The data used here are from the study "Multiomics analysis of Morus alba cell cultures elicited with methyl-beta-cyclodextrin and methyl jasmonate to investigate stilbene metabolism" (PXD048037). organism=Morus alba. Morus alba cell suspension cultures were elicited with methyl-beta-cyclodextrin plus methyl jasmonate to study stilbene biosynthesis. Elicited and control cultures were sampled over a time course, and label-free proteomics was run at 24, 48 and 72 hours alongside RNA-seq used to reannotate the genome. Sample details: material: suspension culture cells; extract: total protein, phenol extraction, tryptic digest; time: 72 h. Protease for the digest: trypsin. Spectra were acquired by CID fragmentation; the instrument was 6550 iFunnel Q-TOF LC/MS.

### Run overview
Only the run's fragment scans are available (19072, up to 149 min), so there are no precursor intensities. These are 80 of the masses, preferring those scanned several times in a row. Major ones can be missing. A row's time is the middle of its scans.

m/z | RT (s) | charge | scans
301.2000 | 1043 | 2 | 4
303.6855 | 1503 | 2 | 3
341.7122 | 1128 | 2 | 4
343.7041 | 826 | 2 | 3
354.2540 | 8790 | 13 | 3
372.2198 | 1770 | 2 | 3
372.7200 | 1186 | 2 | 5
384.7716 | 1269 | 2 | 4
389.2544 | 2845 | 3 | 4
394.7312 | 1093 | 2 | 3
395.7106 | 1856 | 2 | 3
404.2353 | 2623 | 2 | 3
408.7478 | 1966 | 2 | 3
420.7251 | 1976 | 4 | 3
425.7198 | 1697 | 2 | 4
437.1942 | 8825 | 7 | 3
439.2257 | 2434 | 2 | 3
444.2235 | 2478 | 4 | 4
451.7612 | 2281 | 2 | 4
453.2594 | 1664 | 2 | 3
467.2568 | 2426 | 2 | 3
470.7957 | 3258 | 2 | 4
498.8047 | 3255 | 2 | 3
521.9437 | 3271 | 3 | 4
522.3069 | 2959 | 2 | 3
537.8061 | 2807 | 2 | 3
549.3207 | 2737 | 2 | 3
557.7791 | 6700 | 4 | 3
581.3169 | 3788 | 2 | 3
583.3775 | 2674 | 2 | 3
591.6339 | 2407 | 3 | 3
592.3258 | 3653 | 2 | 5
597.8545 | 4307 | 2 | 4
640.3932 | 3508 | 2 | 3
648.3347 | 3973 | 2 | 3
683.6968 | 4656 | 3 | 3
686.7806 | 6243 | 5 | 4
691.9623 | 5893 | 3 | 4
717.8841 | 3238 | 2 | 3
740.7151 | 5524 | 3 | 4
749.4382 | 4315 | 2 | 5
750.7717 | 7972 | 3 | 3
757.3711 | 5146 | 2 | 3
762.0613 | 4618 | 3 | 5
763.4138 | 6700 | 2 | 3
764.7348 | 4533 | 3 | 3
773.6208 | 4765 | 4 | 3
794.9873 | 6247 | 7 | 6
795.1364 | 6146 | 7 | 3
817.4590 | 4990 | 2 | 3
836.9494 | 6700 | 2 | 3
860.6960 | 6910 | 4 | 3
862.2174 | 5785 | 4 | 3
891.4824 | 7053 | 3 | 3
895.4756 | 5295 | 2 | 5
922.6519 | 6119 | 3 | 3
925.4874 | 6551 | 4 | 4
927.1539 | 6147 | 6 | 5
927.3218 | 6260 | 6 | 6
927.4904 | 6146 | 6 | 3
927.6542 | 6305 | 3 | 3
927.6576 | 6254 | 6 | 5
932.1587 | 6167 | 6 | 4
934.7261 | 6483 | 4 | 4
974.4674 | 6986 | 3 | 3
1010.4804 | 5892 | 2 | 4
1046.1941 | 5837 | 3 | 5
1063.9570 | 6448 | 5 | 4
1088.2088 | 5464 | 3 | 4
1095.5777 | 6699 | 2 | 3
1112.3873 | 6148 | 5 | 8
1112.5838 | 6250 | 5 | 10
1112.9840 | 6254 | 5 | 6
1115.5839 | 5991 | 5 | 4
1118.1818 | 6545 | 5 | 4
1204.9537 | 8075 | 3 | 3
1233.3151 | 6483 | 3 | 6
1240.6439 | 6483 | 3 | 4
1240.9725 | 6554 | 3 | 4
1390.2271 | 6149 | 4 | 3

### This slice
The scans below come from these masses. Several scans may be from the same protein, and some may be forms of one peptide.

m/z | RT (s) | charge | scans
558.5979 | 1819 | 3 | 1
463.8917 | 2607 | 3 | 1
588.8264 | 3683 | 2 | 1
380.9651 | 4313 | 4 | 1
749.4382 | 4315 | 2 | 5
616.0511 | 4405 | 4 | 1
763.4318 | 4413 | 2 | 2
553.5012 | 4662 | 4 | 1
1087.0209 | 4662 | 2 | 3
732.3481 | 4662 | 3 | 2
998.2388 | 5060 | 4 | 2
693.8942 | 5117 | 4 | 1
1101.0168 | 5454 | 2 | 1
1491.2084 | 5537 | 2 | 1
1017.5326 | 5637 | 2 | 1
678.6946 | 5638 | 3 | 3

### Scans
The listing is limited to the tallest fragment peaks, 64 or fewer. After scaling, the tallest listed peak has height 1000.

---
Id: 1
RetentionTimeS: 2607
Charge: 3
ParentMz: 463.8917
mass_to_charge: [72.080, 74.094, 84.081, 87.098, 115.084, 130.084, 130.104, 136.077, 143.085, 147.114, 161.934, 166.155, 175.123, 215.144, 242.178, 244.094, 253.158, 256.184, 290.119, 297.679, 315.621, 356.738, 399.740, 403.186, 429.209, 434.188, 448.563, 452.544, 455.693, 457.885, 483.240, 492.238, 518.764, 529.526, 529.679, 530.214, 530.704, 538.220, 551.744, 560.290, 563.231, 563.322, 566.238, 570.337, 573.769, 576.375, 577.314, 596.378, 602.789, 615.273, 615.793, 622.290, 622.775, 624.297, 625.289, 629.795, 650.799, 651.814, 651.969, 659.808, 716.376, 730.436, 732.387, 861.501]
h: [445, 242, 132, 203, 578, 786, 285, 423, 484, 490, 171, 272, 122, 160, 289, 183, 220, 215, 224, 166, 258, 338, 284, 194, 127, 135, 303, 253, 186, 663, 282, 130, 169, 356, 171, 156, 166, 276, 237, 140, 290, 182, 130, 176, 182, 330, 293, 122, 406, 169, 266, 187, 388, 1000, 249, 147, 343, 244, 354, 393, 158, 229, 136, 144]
Assignments: imm K-NH3 84.081 | a2 115.084 | y1-NH3 130.084 | imm Y 136.077 | y1 147.114 | y7-H2O(2+) 399.740 | precursor-H2O(3+) 457.885 | y8-H2O(2+) 483.240 | y8(2+) 492.238 | b9(2+) 530.214 | internal E[+37.9469]EIK 538.220 | y9(2+) 573.769 | y10-NH3(2+) 615.793 | b11(2+) 622.290 | y10(2+) 624.297 | y11-H2O(2+) 650.799 | y11(2+) 659.808
Call: AATYEEIKDAIK and a calcium ion in place of two protons (+37.947 Da), position not fixed by the fragments
Assignment confidence: probable, 90%
Close rivals: -
From: Glyceraldehyde-3-phosphate dehydrogenase (L484_006727, W9RTC6, Morus notabilis)

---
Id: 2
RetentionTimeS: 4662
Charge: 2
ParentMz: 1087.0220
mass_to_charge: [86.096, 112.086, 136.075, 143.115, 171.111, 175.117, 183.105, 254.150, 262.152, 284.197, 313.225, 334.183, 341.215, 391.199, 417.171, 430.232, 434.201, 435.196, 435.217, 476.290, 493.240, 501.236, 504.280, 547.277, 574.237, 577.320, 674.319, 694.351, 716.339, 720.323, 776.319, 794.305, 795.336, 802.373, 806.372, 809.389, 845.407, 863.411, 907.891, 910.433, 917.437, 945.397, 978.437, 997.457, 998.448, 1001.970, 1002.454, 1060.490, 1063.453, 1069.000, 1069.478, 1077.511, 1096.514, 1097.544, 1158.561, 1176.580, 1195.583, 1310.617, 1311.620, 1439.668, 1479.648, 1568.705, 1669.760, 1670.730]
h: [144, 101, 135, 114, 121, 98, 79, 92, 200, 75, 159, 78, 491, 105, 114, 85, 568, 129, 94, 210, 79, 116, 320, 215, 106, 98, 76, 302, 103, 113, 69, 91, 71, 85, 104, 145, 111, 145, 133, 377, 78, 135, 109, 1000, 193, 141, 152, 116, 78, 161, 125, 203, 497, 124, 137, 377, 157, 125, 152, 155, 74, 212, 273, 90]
Assignments: imm L/I 86.096 | imm R-NH3 112.086 | imm Y 136.075 | a2 143.115 | b2 171.111 | y1 175.117 | y2 262.152 | b3 284.197 | a4 313.225 | b4 341.215 | y4-NH3 417.171 | y4 434.201 | b5 504.280 | y5 547.277 | y6 694.351 | y13(2+) 720.323 | y7 809.389 | b8-H2O 845.407 | b8 863.411 | y16-H2O(2+) 907.891 | y8 910.433 | b9 978.437 | y9 997.457 | y18(2+) 1001.970 | b10 1077.511 | y10 1096.514 | b11-H2O 1158.561 | b11 1176.580 | y11 1195.583 | y12 1310.617 | y12 iso1 1311.620 | y13 1439.668 | y14 1568.705 | y15 1669.760
Call: GILGYTEEDVVSTDFIGDSR
Assignment confidence: confident, 99%
Close rivals: -
From: a variant or close relative of Glyceraldehyde-3-phosphate dehydrogenase (L484_006727, W9RTC6, Morus notabilis)

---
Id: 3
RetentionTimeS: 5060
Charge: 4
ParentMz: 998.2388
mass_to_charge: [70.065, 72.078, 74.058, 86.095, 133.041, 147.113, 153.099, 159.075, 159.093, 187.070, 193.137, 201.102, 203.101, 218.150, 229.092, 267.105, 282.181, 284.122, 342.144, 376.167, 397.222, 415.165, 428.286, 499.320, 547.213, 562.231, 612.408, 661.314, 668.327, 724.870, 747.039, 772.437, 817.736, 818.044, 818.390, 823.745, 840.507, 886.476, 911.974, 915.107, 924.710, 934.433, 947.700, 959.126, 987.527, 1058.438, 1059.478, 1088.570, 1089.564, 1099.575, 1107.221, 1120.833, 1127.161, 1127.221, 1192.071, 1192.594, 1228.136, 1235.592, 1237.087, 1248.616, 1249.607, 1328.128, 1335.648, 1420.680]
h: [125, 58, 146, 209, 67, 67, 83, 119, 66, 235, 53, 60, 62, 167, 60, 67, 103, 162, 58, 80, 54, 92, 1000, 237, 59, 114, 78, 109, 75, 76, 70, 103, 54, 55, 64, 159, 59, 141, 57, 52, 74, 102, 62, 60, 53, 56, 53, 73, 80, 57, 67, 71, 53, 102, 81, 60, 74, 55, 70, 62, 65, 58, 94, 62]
Assignments: imm P 70.065 | imm V 72.078 | imm T 74.058 | imm L/I 86.095 | imm C(cam) 133.041 | y1 147.113 | a2 159.075 | b2 187.070 | internal TT 203.101 | y2 218.150 | internal LAP 282.181 | b3 284.122 | internal PMF 376.167 | b4 415.165 | y4 428.286 | y5 499.320 | b5 562.231 | y6 612.408 | b6 661.314 | y12(2+) 668.327 | y7 772.437 | y8 886.476 | y9 987.527 | y10 1088.570 | y10 iso1 1089.564 | b21(2+) 1192.071 | y32(3+) 1192.594 | b22(2+) 1235.592 | y11 1248.616 | b24(2+) 1328.128 | y12 1335.648
Call: DAPMFVVGVNEHEYKPELDIVSNASC[+57.0215]TTNC[+57.0215]LAPLAK
Assignment confidence: confident, 99%
Close rivals: -
From: Glyceraldehyde-3-phosphate dehydrogenase (L484_006727, W9RTC6, Morus notabilis)

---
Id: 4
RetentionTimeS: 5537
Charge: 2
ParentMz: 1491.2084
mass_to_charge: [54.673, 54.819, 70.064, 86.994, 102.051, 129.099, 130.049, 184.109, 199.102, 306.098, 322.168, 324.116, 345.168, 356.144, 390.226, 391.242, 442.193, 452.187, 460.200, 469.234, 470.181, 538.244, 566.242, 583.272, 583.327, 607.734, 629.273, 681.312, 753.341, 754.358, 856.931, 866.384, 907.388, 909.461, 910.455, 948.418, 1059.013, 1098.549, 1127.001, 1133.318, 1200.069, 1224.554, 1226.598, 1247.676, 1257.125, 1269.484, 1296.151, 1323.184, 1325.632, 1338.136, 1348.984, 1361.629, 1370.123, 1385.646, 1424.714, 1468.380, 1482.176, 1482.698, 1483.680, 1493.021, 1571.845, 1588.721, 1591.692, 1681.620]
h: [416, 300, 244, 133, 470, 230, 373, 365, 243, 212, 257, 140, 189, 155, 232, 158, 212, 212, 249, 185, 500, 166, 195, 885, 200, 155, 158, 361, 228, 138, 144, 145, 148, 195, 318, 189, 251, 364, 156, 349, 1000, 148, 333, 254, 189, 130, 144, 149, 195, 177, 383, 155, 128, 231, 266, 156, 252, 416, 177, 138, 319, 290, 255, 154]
Assignments: imm P 70.064 | a2 184.109 | b3-NH3 324.116 | internal PEE 356.144 | y3 390.226 | a4 442.193 | internal TDKD 460.200 | b4 470.181 | b5-NH3 566.242 | b5 583.272 | b7 866.384 | y8 909.461 | y22(2+) 1200.069 | y11 1226.598 | y12 1325.632 | y25(2+) 1385.646 | y13 1424.714 | precursor-H2O(2+) 1482.176 | precursor-NH3(2+) 1482.698
Call: NPEEIPWGETGAD[+14.0157]FVVESTGVFTDKDK
Assignment confidence: unlikely, 20%
Close rivals: NPEEIPWGE[+14.0157]TGADFVVESTGVFTDKDK [unlikely, 20%]; anything else [possible, 60%]
Positional isomers that this scan does not fully resolve.
From: Glyceraldehyde-3-phosphate dehydrogenase (L484_006727, W9RTC6, Morus notabilis), if the peptide is right

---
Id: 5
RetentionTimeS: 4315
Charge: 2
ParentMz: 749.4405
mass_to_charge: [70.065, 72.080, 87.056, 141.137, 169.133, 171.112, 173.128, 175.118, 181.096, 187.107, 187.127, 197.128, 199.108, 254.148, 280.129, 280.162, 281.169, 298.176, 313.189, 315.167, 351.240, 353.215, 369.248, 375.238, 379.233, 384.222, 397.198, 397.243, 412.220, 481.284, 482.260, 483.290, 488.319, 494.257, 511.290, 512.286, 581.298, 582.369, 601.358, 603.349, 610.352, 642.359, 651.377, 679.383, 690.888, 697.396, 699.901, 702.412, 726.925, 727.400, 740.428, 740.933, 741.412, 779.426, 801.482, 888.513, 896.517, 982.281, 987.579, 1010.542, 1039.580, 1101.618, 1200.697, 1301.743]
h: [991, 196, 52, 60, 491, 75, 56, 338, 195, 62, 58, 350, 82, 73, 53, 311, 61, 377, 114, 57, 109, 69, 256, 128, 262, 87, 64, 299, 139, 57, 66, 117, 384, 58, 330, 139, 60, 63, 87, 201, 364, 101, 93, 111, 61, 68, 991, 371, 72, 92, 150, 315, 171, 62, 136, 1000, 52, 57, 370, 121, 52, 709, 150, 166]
Assignments: imm P 70.065 | imm V 72.080 | imm N 87.056 | a2 169.133 | internal PT-CO 171.112 | y1 175.118 | internal PT-H2O 181.096 | internal VS 187.107 | b2 197.128 | internal PT 199.108 | b3-H2O 280.162 | b3 298.176 | internal VNV 313.189 | internal TVN 315.167 | a4 369.248 | y3 375.238 | b4-H2O 379.233 | b4 397.243 | internal PTVN 412.220 | a5 483.290 | y4 488.319 | b5-NH3 494.257 | b5 511.290 | y5 603.349 | b6 610.352 | y12-H2O(2+) 642.359 | y12(2+) 651.377 | b7-H2O 679.383 | y13-H2O(2+) 690.888 | b7 697.396 | y13(2+) 699.901 | y6 702.412 | precursor-H2O(2+) 740.428 | precursor-NH3(2+) 740.933 | b8-NH3 779.426 | y7 801.482 | y8 888.513 | y9 987.579 | b10 1010.542 | y10 1101.618 | y11 1200.697 | y12 1301.743
Call: VPTVNVSVVDLTVR
Assignment confidence: confident, 99%
Close rivals: -
From: a variant or close relative of Glyceraldehyde-3-phosphate dehydrogenase (L484_006727, W9RTC6, Morus notabilis)

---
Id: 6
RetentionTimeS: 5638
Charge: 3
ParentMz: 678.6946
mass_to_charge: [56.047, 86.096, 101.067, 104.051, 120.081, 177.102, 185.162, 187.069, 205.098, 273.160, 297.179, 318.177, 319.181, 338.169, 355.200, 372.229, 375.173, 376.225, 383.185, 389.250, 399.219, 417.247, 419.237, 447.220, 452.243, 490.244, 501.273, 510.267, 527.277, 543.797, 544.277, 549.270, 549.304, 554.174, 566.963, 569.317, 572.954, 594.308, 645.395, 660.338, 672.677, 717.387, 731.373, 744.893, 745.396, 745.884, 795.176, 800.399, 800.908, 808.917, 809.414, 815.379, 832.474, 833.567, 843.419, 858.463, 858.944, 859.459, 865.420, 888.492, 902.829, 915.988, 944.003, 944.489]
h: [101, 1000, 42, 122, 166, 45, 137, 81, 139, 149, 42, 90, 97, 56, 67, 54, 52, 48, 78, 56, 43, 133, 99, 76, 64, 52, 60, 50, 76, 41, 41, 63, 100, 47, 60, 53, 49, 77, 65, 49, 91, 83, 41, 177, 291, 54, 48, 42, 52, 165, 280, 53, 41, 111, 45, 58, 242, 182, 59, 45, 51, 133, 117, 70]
Assignments: imm L/I 86.096 | imm M 104.051 | imm F 120.081 | a2 177.102 | b2 205.098 | b3 318.177 | b4 417.247 | y10(2+) 543.797 | y11(2+) 594.308 | precursor-H2O(3+) 672.677 | y14(2+) 744.893 | y14(2+) iso1 745.396 | y15-H2O(2+) 800.399 | y15-NH3(2+) 800.908 | y15(2+) 809.414 | y16(2+) 858.944 | y18(2+) 944.003 | b18(2+) 944.489
Call: FGIVEGLMTTVHSITATQ[+0.9840]K
Assignment confidence: unlikely, 35%
Close rivals: anything else [likely, 65%]
From: Glyceraldehyde-3-phosphate dehydrogenase (L484_006727, W9RTC6, Morus notabilis), if the peptide is right

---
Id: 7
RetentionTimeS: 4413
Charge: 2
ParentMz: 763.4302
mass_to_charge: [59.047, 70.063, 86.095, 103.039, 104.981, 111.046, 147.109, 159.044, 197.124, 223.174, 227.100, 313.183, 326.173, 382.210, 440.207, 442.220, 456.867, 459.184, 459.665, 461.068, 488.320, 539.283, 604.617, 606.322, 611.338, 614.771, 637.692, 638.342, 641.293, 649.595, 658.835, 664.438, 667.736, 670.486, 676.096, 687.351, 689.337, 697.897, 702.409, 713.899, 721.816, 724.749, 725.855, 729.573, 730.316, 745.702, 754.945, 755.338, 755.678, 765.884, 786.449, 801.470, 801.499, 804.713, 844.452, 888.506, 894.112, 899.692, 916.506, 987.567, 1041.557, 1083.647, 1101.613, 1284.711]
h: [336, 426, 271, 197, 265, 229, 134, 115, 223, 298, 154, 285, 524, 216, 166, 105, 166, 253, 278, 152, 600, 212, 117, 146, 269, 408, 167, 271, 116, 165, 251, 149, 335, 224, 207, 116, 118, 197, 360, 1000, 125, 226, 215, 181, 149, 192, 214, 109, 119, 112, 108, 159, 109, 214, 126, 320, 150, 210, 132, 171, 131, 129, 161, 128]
Relative to scan 5, this peptide measures about 27.98 Da heavier. The peaks in common include scan 5's y4, y6, y7, y8, y9 and y10. Shifted by that mass: scan 5's b6 to 638.342.
Assignments: imm P 70.063 | imm L/I 86.095 | a2 197.124 | internal VNV 313.183 | b3 326.173 | y4 488.320 | b5 539.283 | b6 638.342 | y6 702.409 | y7 801.470 | y8 888.506 | y9 987.567 | y10 1101.613 | y12-NH3 1284.711
Call: [+27.9949]-VPTVNVSVVDLTVR
Assignment confidence: possible, 60%
Close rivals: VPT[+27.9949]VNVSVVDLTVR [unlikely, 30%]
Positional isomers that this scan does not fully resolve.
From: a variant or close relative of Glyceraldehyde-3-phosphate dehydrogenase (L484_006727, W9RTC6, Morus notabilis)

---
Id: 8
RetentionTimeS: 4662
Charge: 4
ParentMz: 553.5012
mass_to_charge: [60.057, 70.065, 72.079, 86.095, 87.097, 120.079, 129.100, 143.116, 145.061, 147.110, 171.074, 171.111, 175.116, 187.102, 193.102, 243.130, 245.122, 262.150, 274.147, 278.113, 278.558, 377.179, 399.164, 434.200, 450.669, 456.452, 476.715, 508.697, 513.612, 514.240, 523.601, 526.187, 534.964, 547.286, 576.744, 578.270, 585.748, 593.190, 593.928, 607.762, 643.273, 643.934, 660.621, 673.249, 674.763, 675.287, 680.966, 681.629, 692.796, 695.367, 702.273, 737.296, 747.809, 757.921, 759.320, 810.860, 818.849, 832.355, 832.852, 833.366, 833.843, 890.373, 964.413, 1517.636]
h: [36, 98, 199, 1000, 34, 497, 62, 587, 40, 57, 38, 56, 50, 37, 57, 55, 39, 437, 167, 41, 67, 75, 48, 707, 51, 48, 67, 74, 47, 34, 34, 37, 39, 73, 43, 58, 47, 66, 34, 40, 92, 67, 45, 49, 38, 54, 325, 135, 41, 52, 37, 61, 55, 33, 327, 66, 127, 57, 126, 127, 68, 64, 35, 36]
Assignments: imm V 72.079 | imm L/I 86.095 | imm L/I iso1 87.097 | imm F 120.079 | a2 143.116 | b2 171.111 | y1 175.116 | y2-NH3 245.122 | y2 262.150 | y5(2+) 274.147 | y3 377.179 | y4 434.200 | y5 547.286 | y17(2+) 964.413 | b14 1517.636
Call: GILGYTEEDVVSTDFIGDSR + a calcium ion in place of two protons (+37.947 Da) (site open)
Assignment confidence: possible, 40%
Close rivals: anything else [possible, 60%]
From: a variant or close relative of Glyceraldehyde-3-phosphate dehydrogenase (L484_006727, W9RTC6, Morus notabilis), if the peptide is right

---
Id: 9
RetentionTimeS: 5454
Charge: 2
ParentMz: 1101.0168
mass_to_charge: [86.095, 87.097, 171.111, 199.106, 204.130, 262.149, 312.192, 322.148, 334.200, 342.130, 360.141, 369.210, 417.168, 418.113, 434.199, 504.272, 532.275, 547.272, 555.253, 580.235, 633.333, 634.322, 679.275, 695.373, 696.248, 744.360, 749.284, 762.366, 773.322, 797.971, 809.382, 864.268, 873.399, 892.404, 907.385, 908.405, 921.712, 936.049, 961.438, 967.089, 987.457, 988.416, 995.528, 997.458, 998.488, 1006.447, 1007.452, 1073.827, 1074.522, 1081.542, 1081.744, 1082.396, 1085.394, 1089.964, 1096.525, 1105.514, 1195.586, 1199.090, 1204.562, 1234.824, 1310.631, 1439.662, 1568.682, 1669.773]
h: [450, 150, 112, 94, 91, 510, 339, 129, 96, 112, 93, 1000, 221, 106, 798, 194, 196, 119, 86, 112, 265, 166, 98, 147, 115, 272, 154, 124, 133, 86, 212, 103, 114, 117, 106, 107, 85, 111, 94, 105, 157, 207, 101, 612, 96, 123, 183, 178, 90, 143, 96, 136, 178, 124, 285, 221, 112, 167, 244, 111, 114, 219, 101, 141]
Compared with scan 2, this peptide measures about 27.99 Da heavier. Shared peaks include that scan's y7, y9, y10, y11, y12, y13, y14 and y15. Moved by the same mass: that scan's b2 to 199.106, b3 to 312.192, b4 to 369.210, b5 to 532.275, b9 to 1006.447.
Assignments: imm L/I 86.095 | a2 171.111 | b2 199.106 | y2 262.149 | b3 312.192 | internal TEE-H2O 342.130 | internal TEE 360.141 | b4 369.210 | y4-NH3 417.168 | y4 434.199 | b5 532.275 | b6 633.333 | b7-H2O 744.360 | b7 762.366 | y7 809.382 | b8-H2O 873.399 | y8-H2O 892.404 | y16-NH3(2+) 908.405 | b9-H2O 988.416 | y9 997.458 | b9 1006.447 | y10 1096.525 | b10 1105.514 | y11 1195.586 | b11 1204.562 | y12 1310.631 | y13 1439.662 | y14 1568.682 | y15 1669.773
Call: [+27.9949]-GILGYTEEDVVSTDFIGDSR
Assignment confidence: probable, 90%
Close rivals: -
From: a variant or close relative of Glyceraldehyde-3-phosphate dehydrogenase (L484_006727, W9RTC6, Morus notabilis)

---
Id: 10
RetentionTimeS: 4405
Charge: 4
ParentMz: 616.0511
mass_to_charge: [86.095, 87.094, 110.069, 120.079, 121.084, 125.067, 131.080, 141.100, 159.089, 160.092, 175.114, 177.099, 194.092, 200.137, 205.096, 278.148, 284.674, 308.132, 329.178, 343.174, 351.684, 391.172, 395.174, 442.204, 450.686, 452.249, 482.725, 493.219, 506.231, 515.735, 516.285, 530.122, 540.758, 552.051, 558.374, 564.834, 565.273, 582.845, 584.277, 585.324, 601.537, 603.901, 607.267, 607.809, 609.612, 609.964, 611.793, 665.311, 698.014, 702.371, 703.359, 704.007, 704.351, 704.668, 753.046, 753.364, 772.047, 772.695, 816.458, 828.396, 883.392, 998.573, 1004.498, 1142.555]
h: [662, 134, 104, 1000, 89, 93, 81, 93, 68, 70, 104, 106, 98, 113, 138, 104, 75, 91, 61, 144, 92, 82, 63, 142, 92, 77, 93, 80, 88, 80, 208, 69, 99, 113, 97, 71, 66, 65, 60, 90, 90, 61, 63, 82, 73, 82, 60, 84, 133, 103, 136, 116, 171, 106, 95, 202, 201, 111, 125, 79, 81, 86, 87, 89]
Assignments: -
Call: unidentified

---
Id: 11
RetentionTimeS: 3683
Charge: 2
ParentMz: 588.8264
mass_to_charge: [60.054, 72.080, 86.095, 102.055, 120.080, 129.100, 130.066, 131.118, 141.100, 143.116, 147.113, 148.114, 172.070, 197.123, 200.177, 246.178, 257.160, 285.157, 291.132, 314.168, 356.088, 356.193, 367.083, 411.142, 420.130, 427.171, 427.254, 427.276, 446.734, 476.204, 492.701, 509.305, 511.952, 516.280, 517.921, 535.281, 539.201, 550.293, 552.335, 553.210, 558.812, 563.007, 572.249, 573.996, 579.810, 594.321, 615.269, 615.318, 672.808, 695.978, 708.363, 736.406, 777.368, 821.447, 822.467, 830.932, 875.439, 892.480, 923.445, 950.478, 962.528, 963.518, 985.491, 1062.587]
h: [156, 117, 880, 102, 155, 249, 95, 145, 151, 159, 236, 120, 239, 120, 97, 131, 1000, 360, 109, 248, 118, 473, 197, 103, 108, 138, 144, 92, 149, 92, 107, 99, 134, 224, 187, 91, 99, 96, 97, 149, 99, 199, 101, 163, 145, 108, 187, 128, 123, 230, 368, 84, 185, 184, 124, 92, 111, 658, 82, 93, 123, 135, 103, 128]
Assignments: imm V 72.080 | imm L/I 86.095 | imm F 120.080 | y1-H2O 129.100 | y1 147.113 | b2 172.070 | y2 246.178 | a3 257.160 | b3 285.157 | b4 356.193 | precursor-H2O(2+) 579.810 | y5 594.321 | y6 708.363 | y7 821.447 | y8 892.480 | y10 1062.587
Call: [+43.0058]-AGIALNSNFVK
Assignment confidence: probable, 90%
Close rivals: -
From: Glyceraldehyde-3-phosphate dehydrogenase (L484_006727, W9RTC6, Morus notabilis)

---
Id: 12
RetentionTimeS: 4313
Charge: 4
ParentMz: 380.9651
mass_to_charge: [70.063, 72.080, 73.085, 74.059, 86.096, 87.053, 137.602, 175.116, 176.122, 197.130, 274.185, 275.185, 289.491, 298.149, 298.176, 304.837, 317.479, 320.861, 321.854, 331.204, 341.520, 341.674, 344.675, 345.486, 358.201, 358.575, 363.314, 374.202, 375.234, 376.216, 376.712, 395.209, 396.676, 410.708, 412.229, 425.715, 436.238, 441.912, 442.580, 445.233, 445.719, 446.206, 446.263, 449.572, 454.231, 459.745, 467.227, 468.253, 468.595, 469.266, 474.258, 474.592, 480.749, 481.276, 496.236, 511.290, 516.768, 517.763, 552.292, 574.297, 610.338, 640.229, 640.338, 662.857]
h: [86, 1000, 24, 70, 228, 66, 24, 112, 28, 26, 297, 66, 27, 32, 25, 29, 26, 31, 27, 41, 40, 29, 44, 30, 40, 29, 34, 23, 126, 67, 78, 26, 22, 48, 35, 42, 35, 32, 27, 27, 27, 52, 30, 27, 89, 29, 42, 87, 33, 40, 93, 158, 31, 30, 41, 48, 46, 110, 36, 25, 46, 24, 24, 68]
Assignments: -
Call: no reliable match

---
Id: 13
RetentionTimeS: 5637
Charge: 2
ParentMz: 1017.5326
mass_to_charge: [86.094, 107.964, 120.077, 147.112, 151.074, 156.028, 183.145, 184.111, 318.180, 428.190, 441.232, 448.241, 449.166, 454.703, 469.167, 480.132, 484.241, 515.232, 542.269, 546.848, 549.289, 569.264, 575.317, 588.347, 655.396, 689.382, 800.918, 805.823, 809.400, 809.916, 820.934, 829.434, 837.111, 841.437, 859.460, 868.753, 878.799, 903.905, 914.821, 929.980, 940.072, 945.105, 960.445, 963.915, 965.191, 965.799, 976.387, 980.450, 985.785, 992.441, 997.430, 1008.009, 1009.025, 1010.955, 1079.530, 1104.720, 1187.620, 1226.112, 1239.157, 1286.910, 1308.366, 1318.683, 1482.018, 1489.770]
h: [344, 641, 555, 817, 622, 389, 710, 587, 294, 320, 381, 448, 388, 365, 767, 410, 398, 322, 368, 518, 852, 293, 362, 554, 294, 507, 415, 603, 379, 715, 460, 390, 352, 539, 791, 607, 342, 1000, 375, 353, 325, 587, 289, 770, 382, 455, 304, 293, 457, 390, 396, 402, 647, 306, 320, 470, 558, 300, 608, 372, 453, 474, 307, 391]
Assignments: -
Call: no reliable match

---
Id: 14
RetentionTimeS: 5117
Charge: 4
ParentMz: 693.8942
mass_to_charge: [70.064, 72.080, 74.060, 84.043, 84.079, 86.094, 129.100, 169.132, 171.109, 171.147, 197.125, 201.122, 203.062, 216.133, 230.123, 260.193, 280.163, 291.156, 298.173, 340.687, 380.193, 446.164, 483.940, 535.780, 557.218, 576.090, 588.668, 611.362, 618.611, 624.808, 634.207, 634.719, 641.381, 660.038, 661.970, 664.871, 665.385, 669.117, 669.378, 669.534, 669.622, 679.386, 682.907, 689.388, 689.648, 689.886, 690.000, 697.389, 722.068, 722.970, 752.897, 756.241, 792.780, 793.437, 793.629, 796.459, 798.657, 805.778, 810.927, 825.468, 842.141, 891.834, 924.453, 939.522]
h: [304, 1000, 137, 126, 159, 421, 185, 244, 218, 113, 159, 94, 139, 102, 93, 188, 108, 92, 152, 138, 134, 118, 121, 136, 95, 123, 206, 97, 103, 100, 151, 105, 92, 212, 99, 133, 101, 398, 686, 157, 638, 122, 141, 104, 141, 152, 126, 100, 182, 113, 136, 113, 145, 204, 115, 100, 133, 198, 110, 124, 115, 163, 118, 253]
Against scan 5, this peptide measures about 1274.68 Da heavier. Recurring here: that scan's b2, b3 and b7.
Assignments: imm P 70.064 | imm V 72.080 | y1(2+) 74.060 | imm E-H2O 84.043 | imm L/I 86.094 | a2 169.132 | b2 197.125 | y2 260.193 | b3-H2O 280.163 | b3 298.173 | y12(3+) 483.940 | b7-H2O 679.386 | precursor-H2O(4+) 689.388 | precursor-NH3(4+) 689.648 | b7 697.389 | y21(3+) 792.780 | b8 796.459 | y14(2+) 825.468 | y24(3+) 891.834 | y16(2+) 939.522
Call: VPTVNVSVVDLTVRIQKAATYEEIK
Assignment confidence: confident, 99%
Close rivals: -
From: a variant or close relative of Glyceraldehyde-3-phosphate dehydrogenase (L484_006727, W9RTC6, Morus notabilis)

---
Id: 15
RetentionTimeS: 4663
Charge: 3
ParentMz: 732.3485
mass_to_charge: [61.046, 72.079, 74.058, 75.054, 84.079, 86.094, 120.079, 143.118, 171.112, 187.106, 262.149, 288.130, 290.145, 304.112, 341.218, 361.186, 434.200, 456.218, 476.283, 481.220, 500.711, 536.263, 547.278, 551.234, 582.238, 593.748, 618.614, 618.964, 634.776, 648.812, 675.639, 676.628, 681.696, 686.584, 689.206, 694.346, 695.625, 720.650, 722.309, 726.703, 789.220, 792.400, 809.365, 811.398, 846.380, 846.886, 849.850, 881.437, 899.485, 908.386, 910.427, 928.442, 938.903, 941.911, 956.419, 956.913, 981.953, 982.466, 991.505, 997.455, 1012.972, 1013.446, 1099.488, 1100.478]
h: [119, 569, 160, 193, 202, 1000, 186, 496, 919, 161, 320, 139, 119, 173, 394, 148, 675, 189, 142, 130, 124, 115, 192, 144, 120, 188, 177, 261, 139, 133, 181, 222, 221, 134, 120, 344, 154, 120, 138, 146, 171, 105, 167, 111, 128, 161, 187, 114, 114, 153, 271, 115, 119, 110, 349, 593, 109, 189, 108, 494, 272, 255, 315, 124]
Compared with scan 2, the neutral mass is about 21.99 Da heavier. Recurring here: that scan's b2, b4, y2, y4, y5, y6, y8 and y9. Moved by the same mass, divided by the ion's charge: scan 2's b10 to 1099.488, y18(2+) to 1012.972.
Assignments: imm V 72.079 | imm L/I 86.094 | imm F 120.079 | a2 143.118 | b2 171.112 | internal VS 187.106 | y2 262.149 | internal STD 304.112 | b4 341.218 | y4 434.200 | y5 547.278 | y18(3+) 675.639 | y6 694.346 | y7 809.365 | y15(2+) 846.380 | y15(2+) iso1 846.886 | y8 910.427 | y17(2+) 956.419 | y17(2+) iso1 956.913 | y9 997.455 | y18(2+) 1012.972 | b10 1099.488
Call: GILGYTEEDVVSTDFIGDSR, carrying a sodium ion in place of a proton (+21.982 Da) at an undetermined site
Assignment confidence: probable, 90%
Close rivals: -
From: a variant or close relative of Glyceraldehyde-3-phosphate dehydrogenase (L484_006727, W9RTC6, Morus notabilis)

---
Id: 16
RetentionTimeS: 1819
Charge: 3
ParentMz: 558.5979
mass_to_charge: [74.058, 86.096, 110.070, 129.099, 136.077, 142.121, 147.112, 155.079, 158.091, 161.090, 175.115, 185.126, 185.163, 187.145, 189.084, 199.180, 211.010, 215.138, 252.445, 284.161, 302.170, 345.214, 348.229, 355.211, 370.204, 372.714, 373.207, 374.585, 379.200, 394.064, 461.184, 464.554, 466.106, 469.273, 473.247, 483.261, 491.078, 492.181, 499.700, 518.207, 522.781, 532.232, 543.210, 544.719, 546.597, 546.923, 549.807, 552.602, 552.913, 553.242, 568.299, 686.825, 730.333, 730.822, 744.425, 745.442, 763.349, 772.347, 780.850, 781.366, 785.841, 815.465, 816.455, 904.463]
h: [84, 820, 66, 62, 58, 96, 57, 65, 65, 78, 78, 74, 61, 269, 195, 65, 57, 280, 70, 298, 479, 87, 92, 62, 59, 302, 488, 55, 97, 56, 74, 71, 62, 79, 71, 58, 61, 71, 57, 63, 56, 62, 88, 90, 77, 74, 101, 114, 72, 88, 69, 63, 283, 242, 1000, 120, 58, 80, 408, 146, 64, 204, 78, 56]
Assignments: -
Call: unidentified

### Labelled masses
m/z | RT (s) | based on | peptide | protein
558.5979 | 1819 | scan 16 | not assigned | -
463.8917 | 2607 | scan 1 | AATYEEIKDAIK with a calcium ion in place of two protons (+37.947 Da) (unlocalised) | Glyceraldehyde-3-phosphate dehydrogenase (W9RTC6)
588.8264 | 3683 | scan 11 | [+43.0058]-AGIALNSNFVK | Glyceraldehyde-3-phosphate dehydrogenase (W9RTC6)
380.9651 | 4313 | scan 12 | not assigned | -
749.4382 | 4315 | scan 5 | VPTVNVSVVDLTVR | a variant or close relative of Glyceraldehyde-3-phosphate dehydrogenase (W9RTC6)
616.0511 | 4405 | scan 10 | not assigned | -
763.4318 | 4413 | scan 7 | [+27.9949]-VPTVNVSVVDLTVR (site uncertain) | a variant or close relative of Glyceraldehyde-3-phosphate dehydrogenase (W9RTC6)
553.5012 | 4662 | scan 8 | GILGYTEEDVVSTDFIGDSR and a calcium ion in place of two protons (+37.947 Da), position not fixed by the fragments (only a guess) | a variant or close relative of Glyceraldehyde-3-phosphate dehydrogenase (W9RTC6), if the peptide is right
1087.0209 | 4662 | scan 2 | GILGYTEEDVVSTDFIGDSR | a variant or close relative of Glyceraldehyde-3-phosphate dehydrogenase (W9RTC6)
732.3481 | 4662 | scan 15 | GILGYTEEDVVSTDFIGDSR with a sodium ion in place of a proton (+21.982 Da); the site is not settled | a variant or close relative of Glyceraldehyde-3-phosphate dehydrogenase (W9RTC6)
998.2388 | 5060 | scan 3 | DAPMFVVGVNEHEYKPELDIVSNASC[+57.0215]TTNC[+57.0215]LAPLAK | Glyceraldehyde-3-phosphate dehydrogenase (W9RTC6)
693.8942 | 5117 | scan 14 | VPTVNVSVVDLTVRIQKAATYEEIK | a variant or close relative of Glyceraldehyde-3-phosphate dehydrogenase (W9RTC6)
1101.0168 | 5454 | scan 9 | [+27.9949]-GILGYTEEDVVSTDFIGDSR | a variant or close relative of Glyceraldehyde-3-phosphate dehydrogenase (W9RTC6)
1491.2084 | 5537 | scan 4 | NPEEIPWGETGAD[+14.0157]FVVESTGVFTDKDK (only a guess) | Glyceraldehyde-3-phosphate dehydrogenase (W9RTC6), if the peptide is right
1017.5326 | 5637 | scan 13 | not assigned | -
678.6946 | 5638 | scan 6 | FGIVEGLMTTVHSITATQ[+0.9840]K (only a guess) | Glyceraldehyde-3-phosphate dehydrogenase (W9RTC6), if the peptide is right

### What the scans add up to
- Scans 1, 2, 3, 5, 7, 9, 11, 14 and 15: 6 peptides of Glyceraldehyde-3-phosphate dehydrogenase (L484_006727, W9RTC6, Morus notabilis) or of its close relatives. Scans 4, 6 and 8 may belong here too.